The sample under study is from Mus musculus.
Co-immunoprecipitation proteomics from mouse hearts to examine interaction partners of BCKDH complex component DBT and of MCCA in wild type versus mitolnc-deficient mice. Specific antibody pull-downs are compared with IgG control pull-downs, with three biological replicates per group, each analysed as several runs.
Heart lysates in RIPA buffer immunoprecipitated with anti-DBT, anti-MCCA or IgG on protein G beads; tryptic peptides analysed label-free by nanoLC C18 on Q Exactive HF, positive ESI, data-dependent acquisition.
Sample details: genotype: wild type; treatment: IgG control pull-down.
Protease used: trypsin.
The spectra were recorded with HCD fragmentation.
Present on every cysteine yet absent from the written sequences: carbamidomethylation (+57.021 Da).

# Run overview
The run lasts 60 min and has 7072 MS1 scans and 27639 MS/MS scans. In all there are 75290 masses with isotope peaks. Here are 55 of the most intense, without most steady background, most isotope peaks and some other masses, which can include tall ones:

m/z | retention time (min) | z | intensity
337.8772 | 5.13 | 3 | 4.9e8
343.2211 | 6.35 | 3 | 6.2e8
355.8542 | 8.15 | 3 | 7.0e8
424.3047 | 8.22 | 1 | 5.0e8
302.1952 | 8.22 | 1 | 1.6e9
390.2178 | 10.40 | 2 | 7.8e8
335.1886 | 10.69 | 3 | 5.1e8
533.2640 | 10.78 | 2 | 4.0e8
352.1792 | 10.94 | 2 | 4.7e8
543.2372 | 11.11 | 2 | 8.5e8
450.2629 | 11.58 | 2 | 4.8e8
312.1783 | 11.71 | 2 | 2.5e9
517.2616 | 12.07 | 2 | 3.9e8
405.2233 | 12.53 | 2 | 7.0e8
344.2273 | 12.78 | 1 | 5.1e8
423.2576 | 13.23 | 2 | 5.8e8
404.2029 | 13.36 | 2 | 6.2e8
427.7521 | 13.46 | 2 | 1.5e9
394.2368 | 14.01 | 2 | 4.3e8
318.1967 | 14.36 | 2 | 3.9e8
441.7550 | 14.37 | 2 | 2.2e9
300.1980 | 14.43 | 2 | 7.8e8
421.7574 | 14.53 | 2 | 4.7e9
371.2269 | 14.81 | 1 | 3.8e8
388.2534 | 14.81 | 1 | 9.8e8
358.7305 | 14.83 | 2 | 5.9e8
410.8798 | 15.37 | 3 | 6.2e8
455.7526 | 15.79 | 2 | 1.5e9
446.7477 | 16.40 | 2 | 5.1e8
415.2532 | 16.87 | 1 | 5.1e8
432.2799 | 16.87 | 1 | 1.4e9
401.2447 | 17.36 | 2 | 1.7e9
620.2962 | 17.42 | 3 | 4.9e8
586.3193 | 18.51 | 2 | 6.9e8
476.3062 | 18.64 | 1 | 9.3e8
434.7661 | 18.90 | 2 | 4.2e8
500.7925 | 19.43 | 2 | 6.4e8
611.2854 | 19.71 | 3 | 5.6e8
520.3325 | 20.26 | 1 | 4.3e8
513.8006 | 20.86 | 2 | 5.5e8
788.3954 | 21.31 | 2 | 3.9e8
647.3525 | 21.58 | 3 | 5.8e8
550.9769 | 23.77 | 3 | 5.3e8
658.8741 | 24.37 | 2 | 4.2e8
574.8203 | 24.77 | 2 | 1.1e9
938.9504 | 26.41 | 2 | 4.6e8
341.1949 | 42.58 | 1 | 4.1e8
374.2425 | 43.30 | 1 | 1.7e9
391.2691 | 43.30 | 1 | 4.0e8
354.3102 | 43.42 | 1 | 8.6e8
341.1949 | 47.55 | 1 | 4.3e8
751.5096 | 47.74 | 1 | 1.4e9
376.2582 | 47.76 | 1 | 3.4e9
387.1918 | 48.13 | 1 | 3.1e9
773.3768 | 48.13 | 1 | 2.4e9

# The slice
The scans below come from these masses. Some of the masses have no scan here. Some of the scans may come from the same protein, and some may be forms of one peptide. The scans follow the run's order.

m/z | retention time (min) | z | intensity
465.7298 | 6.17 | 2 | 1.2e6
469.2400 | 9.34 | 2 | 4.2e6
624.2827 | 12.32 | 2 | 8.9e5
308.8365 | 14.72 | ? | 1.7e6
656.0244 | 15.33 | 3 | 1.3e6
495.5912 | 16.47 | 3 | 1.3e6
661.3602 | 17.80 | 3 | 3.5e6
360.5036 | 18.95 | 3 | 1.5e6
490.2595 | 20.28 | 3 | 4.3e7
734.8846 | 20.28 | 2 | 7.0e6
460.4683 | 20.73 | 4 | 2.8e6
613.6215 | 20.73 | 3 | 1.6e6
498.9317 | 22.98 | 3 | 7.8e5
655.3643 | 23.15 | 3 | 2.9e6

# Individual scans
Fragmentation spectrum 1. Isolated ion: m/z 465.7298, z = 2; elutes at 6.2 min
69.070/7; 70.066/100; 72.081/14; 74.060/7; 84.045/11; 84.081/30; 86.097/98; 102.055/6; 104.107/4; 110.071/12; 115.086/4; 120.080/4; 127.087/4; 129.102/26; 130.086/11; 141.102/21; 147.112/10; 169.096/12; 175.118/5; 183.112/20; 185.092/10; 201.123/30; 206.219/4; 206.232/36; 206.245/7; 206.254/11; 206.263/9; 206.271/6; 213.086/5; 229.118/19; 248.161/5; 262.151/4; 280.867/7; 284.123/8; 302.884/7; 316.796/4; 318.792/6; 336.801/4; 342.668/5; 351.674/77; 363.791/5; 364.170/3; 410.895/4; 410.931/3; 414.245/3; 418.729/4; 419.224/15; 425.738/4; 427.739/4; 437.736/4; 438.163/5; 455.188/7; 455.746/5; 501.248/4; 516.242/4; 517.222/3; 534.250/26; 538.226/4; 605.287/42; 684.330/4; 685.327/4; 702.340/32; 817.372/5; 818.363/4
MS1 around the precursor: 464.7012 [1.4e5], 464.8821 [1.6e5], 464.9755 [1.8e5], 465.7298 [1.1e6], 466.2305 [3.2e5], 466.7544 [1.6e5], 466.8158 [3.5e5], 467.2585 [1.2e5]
Fragment assignments:
70.066 → imm(P)
74.060 → imm(T)
84.081 → imm(K-NH3)
86.097 → imm(L/I)
129.102 → y1-H2O
130.086 → y1-NH3
141.102 → int PA-CO
147.112 → y1
169.096 → int PA
185.092 → int DP-CO
201.123 → a2
213.086 → int DP
229.118 → b2
248.161 → y2
284.123 → int DPA
342.668 → y7-H2O++
351.674 → y7++
419.224 → y4
455.188 → int PAN(+0.98)GN
516.242 → y5-H2O
517.222 → y5-NH3
534.250 → y5
605.287 → y6
684.330 → y7-H2O
702.340 → y7
817.372 → y8
Hits: {"IDPAN(+0.98)GNTK": "almost certain"}
From: VDJ complex (A0NA69)

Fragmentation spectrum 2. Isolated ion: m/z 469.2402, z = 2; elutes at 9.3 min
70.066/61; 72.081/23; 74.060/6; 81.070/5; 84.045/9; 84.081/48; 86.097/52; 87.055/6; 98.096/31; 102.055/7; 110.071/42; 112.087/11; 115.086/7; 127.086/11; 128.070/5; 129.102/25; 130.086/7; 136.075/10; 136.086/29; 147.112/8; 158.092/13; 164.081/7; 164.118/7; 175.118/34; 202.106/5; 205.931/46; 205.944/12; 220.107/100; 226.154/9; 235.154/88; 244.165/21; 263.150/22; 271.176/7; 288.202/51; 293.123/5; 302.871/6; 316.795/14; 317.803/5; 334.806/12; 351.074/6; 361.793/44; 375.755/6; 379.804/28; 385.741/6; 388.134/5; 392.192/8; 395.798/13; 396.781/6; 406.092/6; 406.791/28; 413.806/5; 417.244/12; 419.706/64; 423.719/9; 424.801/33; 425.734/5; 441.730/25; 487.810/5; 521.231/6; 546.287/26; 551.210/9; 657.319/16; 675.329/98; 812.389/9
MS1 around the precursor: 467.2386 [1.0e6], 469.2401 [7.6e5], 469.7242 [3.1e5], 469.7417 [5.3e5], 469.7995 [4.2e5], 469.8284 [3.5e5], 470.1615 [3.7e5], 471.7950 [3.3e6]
Fragment assignments: -
Hits: unidentified

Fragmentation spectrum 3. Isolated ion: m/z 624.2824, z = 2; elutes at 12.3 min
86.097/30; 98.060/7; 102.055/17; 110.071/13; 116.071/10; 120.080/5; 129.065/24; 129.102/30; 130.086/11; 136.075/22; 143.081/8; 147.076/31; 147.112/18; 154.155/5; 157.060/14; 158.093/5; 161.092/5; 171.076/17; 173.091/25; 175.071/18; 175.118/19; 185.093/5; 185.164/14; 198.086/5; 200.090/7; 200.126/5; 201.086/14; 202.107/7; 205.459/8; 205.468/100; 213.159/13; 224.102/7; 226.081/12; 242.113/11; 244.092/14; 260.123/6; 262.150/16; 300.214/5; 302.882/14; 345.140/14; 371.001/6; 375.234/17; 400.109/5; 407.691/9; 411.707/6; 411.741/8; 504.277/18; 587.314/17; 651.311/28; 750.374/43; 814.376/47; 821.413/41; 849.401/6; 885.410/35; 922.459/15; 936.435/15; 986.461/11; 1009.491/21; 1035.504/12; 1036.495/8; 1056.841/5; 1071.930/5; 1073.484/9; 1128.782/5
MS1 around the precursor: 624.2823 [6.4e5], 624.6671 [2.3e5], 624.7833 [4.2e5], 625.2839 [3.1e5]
Fragment assignments:
86.097 → imm(L/I)
136.075 → imm(Y)
147.076 → a2
157.060 → b2-H2O
158.093 → y1-NH3
175.071 → b2
175.118 → y1
242.113 → int STA-H2O
244.092 → b3-H2O
260.123 → int STA
262.150 → y2
345.140 → b4-H2O
375.234 → y3
407.691 → y6++
504.277 → y4
587.314 → y5-CH4SO
651.311 → y5
750.374 → y6-CH4SO
814.376 → y6
821.413 → y7-CH4SO
885.410 → y7
922.459 → y8-CH4SO
986.461 → y8
1009.491 → y9-CH4SO
1073.484 → y9
Hits: {"SSSTAYM(+15.99)Q(+0.98)LSR": "almost certain"}
From: a variant or close relative of Ig-like domain-containing protein (Q9D8L4)

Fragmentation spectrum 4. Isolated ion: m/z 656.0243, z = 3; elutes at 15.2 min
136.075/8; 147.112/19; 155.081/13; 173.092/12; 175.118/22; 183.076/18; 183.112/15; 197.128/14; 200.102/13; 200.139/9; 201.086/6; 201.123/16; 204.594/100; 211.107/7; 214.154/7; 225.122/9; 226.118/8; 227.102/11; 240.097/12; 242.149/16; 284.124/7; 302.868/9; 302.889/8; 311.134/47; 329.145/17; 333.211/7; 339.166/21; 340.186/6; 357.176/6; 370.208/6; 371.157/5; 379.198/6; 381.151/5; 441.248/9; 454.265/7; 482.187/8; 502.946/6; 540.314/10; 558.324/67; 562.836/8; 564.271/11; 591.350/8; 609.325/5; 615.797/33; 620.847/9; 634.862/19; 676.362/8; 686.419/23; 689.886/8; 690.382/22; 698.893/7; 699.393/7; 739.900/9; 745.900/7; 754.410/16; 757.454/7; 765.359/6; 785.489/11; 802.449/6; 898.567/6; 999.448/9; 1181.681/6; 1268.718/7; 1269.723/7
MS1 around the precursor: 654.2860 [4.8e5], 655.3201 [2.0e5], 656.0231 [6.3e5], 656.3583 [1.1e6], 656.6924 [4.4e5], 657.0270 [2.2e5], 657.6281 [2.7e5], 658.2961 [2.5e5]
Fragment assignments:
147.112 → y1
197.128 → b2
333.211 → y3
540.314 → y6-H2O
558.324 → y6
686.419 → y7
785.489 → y8
898.567 → y9
Hits: {"PVQMQQPGAELVKPGASVK selected as M+2": "about even", "PVQMQ(+0.98)QPGAELVKPGASVK selected as M+1": "less likely", "PVQMQQ(+0.98)PGAELVKPGASVK selected as M+1": "less likely", "PVQ(+0.98)MQQPGAELVKPGASVK selected as M+1": "less likely"}
From: a variant or close relative of Ig-like domain-containing protein (Q9D8L4)

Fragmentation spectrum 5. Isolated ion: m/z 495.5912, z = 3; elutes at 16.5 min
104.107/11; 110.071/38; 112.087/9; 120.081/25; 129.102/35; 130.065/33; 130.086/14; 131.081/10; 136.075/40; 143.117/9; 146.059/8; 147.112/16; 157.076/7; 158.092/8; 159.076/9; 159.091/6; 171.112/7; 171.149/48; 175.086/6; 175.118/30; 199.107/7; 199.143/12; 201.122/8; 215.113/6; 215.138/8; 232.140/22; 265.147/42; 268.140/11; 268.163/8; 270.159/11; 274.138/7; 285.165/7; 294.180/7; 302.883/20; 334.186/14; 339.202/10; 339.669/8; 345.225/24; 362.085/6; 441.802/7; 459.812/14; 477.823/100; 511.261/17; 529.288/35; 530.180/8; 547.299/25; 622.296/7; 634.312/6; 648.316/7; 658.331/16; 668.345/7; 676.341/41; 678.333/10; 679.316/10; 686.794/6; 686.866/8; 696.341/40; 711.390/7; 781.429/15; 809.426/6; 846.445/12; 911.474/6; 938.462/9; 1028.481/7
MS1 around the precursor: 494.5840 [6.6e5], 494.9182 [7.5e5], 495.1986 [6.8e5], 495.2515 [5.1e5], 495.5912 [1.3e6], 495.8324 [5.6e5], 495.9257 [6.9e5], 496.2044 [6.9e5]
Fragment assignments:
112.087 → imm(R-NH3)
158.092 → y1-NH3
159.091 → imm(W)
175.118 → y1
215.113 → y2-NH3
232.140 → y2
268.140 → b2-NH3
285.165 → b2
339.669 → b6-H2O++
345.225 → y3
511.261 → b4
529.288 → y4-H2O
547.299 → y4
622.296 → b5-NH3
658.331 → y5-H2O
668.345 → a6
676.341 → y5
678.333 → b6-H2O
679.316 → b6-NH3
696.341 → b6
781.429 → a7
809.426 → b7
846.445 → y7
938.462 → b8
Hits: {"QRPEQGLEW(+15.99)IGR": "highly likely"}
From: VDJ complex (A0NA69)

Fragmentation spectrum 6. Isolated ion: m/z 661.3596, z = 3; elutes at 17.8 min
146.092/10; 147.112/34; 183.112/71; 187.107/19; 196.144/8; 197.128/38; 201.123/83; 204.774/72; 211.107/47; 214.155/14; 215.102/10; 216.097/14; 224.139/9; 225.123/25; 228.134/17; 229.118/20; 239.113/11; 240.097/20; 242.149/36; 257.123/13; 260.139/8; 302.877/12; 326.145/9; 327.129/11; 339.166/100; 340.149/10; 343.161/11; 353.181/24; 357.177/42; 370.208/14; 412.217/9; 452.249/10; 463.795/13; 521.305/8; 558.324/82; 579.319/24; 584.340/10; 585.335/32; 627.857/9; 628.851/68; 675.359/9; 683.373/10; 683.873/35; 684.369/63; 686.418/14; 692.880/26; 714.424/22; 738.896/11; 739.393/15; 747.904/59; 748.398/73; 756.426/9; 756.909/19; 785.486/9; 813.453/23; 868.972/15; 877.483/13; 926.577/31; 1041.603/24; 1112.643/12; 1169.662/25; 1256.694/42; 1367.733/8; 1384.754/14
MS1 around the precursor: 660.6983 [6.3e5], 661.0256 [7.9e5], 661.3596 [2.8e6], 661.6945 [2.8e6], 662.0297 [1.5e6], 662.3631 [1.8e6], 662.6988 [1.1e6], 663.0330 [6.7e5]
Fragment assignments:
147.112 → y1
187.107 → a2
215.102 → b2
343.161 → b3
558.324 → y6
683.373 → b6
686.418 → y7
Hits: {"DVQLVQSGPELEKPGASVK selected as M+1": "more likely than not"}

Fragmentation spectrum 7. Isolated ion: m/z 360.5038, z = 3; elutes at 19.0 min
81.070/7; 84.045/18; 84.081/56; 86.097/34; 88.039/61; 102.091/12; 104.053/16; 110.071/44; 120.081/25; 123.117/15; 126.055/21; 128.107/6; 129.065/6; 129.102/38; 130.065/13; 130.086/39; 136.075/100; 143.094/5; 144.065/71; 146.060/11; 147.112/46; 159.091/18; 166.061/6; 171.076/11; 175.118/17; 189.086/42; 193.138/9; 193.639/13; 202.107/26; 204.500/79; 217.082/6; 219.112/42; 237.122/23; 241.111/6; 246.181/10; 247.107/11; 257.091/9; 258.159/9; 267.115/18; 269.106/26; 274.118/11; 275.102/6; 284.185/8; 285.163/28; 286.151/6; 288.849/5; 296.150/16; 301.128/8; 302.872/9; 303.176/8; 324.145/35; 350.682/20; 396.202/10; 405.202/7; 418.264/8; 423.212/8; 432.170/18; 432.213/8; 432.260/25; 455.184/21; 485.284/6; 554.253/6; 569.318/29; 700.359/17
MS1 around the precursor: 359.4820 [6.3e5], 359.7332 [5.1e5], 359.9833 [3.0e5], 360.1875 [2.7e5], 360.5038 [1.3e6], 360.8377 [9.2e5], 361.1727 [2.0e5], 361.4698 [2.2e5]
Fragment assignments:
84.081 → imm(K-NH3)
88.039 → a1
104.053 → imm(M)
110.071 → imm(H)
129.102 → y1-H2O
130.086 → y1-NH3
136.075 → imm(Y)
147.112 → y1
159.091 → imm(W)
189.086 → a2
217.082 → b2
246.181 → y2
285.163 → y4++
350.682 → y5++
423.212 → int HWV
432.170 → int YMH
432.213 → y6++
432.260 → y3
455.184 → int MHW
554.253 → int MHWV
569.318 → y4
700.359 → y5
Hits: {"DTYMHWVK": "almost certain"}
From: VDJ complex (A0NA69)

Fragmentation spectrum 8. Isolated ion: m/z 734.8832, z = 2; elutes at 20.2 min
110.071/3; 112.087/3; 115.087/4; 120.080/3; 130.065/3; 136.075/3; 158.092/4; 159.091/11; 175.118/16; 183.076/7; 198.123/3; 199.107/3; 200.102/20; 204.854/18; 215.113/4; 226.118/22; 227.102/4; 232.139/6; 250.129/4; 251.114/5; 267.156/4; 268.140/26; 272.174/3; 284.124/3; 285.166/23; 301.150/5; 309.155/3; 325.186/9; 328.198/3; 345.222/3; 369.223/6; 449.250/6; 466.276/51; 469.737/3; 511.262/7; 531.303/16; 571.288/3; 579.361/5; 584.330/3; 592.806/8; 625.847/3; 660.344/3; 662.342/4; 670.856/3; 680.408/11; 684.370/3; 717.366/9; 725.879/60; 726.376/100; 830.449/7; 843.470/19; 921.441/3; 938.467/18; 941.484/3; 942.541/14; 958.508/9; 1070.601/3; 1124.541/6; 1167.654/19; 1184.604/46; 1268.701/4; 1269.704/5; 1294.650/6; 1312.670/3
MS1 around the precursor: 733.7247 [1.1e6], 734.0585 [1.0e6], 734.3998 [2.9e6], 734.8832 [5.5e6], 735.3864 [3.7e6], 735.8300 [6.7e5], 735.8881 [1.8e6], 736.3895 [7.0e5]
Against scan 5, the neutral mass is about 16.00 Da lighter. Recurring here: scan 5's b2, b4, b8, y1, y2 and y3. Shifted by that mass: scan 5's y4 to 531.303, y5 to 660.344, y7 to 830.449.
Fragment assignments:
112.087 → imm(R-NH3)
158.092 → y1-NH3
159.091 → imm(W)
175.118 → y1
199.107 → int PE-CO
215.113 → y2-NH3
227.102 → int PE
232.139 → y2
267.156 → b2-H2O
268.140 → b2-NH3
285.166 → b2
328.198 → y3-NH3
345.222 → y3
469.737 → b8++
511.262 → b4
531.303 → y4
592.806 → y10++
660.344 → y5
662.342 → y11-NH3++
670.856 → y11++
725.879 → prec-H2O++
726.376 → prec-NH3++
830.449 → y7
921.441 → b8-NH3
938.467 → b8
941.484 → y8-NH3
958.508 → y8
1124.541 → b9
1184.604 → y10
1294.650 → b11
Hits: {"QRPEQGLEWIGR": "almost certain"}
From: VDJ complex (A0NA69)
Another precursor seems to contribute: AQTPQVYTIPPPR, charge 2, m/z 734.40; its peaks: b2 200.102, b3 301.150, y3 369.223, y4 466.276, y5 579.361, y6 680.408, y7 843.470, y8 942.541, y9 1070.601, y10 1167.654, y11 1268.701

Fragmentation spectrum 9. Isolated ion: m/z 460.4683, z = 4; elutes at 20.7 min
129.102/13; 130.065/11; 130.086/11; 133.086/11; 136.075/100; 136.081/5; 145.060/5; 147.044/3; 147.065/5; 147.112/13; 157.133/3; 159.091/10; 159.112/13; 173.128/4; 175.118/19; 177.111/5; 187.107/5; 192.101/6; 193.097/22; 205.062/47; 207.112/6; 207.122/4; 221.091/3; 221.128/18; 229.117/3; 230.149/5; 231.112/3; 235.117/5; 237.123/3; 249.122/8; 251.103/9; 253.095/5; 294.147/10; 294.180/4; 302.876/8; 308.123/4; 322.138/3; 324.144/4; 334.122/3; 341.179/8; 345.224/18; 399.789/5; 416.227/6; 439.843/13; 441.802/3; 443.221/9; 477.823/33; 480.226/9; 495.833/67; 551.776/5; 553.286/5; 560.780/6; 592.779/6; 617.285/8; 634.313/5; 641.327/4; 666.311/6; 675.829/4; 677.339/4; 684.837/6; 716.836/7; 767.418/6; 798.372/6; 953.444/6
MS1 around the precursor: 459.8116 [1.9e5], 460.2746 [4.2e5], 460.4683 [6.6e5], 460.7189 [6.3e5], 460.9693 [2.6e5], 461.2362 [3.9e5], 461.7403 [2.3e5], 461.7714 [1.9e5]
Fragment assignments:
129.102 → y1-H2O
130.086 → y1-NH3
136.075 → imm(Y)
147.112 → y1
159.091 → imm(W)
159.112 → a2
187.107 → b2
230.149 → y2-CH4SO
294.147 → y2
308.123 → int SGY
322.138 → int GYT
416.227 → y3-CH4SO
480.226 → y3
553.286 → y4-CH4SO
560.780 → y9-CH4SO++
592.779 → y9++
617.285 → y4
634.313 → y10-CH4SO++
666.311 → y10++
684.837 → y11-CH4SO++
716.836 → y11++
767.418 → y6-CH4SO
798.372 → y12++
Hits: {"VSGYTFTDHTIHWM(+15.99)K": "almost certain"}
From: a variant or close relative of Ig-like domain-containing protein (Q9D8L4)

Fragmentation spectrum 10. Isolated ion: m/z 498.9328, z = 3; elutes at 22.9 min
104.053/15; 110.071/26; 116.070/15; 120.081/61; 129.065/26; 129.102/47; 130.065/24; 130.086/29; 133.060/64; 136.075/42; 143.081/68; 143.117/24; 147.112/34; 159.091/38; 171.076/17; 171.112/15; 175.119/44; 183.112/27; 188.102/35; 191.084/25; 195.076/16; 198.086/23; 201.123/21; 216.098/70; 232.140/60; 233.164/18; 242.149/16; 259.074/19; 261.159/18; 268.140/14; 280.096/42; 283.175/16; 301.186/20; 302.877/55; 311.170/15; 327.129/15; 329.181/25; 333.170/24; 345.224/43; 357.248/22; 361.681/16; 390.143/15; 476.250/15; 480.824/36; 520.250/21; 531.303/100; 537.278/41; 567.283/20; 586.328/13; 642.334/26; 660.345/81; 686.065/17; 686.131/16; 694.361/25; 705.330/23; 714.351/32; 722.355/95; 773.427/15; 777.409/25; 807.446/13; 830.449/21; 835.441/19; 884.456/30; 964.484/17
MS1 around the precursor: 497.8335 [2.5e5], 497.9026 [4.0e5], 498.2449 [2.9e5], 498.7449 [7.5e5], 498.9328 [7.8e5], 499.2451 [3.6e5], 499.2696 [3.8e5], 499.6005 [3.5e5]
Fragment assignments:
159.091 → imm(W)
175.119 → y1
232.140 → y2
333.170 → b5++
345.224 → y3
361.681 → b6++
520.250 → b4-NH3
531.303 → y4
537.278 → b4
642.334 → y5-H2O
660.345 → y5
694.361 → a6
705.330 → b6-NH3
722.355 → b6
773.427 → y6
807.446 → a7
830.449 → y7
835.441 → b7
964.484 → b8
Hits: {"(+26.02)-QRPEQGLEWIGR": "about even"}
From: VDJ complex (A0NA69), if the peptide is right

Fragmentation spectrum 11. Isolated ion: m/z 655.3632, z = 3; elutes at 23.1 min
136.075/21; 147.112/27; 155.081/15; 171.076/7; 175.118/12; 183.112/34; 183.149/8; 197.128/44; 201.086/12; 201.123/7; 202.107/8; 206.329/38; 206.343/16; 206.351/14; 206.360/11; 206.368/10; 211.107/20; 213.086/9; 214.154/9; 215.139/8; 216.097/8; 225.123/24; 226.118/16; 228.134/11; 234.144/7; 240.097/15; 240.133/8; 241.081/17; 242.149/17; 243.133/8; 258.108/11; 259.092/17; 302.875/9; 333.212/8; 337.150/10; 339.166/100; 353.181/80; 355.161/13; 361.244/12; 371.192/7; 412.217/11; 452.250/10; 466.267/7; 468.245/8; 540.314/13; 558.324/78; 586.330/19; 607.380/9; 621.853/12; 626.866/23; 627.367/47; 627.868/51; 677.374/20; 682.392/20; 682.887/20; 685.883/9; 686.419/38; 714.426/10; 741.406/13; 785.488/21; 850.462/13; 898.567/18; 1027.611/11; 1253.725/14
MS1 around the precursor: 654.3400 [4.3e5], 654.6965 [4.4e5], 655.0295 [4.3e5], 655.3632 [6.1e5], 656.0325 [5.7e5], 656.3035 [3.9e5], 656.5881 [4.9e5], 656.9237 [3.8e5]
Fragment assignments:
147.112 → y1
197.128 → b2
216.097 → int GAS
226.118 → int PGA
240.097 → int GAE-H2O
258.108 → int GAE
333.212 → y3
355.161 → int PGAE
371.192 → int GAEL
412.217 → int PGASV
468.245 → int PGAEL
540.314 → y6-H2O
558.324 → y6
626.866 → y13++
686.419 → y7
785.488 → y8
898.567 → y9
1027.611 → y10
Hits: {"PVQMQQPGAELVKPGASVK": "highly likely"}
From: a variant or close relative of Ig-like domain-containing protein (Q9D8L4)

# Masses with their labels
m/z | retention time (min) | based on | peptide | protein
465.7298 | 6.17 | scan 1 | IDPAN(+0.98)GNTK | VDJ complex (A0NA69)
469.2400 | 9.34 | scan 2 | unknown | -
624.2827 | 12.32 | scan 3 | SSSTAYM(+15.99)Q(+0.98)LSR | a variant or close relative of Ig-like domain-containing protein (Q9D8L4)
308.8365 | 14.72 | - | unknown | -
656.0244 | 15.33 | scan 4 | PVQMQQPGAELVKPGASVK selected as M+2 (uncertain) | a variant or close relative of Ig-like domain-containing protein (Q9D8L4)
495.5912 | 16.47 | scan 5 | QRPEQGLEW(+15.99)IGR | VDJ complex (A0NA69)
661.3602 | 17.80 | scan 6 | DVQLVQSGPELEKPGASVK selected as M+1 (uncertain) | -
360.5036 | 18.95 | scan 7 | DTYMHWVK | VDJ complex (A0NA69)
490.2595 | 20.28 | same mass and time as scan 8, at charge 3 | QRPEQGLEWIGR | VDJ complex (A0NA69)
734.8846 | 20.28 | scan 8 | QRPEQGLEWIGR | VDJ complex (A0NA69)
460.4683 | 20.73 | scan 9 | VSGYTFTDHTIHWM(+15.99)K | a variant or close relative of Ig-like domain-containing protein (Q9D8L4)
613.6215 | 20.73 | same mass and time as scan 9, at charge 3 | VSGYTFTDHTIHWM(+15.99)K | a variant or close relative of Ig-like domain-containing protein (Q9D8L4)
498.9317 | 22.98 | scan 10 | (+26.02)-QRPEQGLEWIGR (only a guess) | VDJ complex (A0NA69), if the peptide is right
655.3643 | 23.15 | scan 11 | PVQMQQPGAELVKPGASVK | a variant or close relative of Ig-like domain-containing protein (Q9D8L4)

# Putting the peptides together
- Scans 1, 5, 7 and 8: 3 peptides of VDJ complex (A0NA69). These scans cover residues 50-78 of its 122 residues. Scan 10 may belong here too.
- Scans 3, 4, 9 and 11: 3 peptides of Ig-like domain-containing protein (Q9D8L4) or of its close relatives.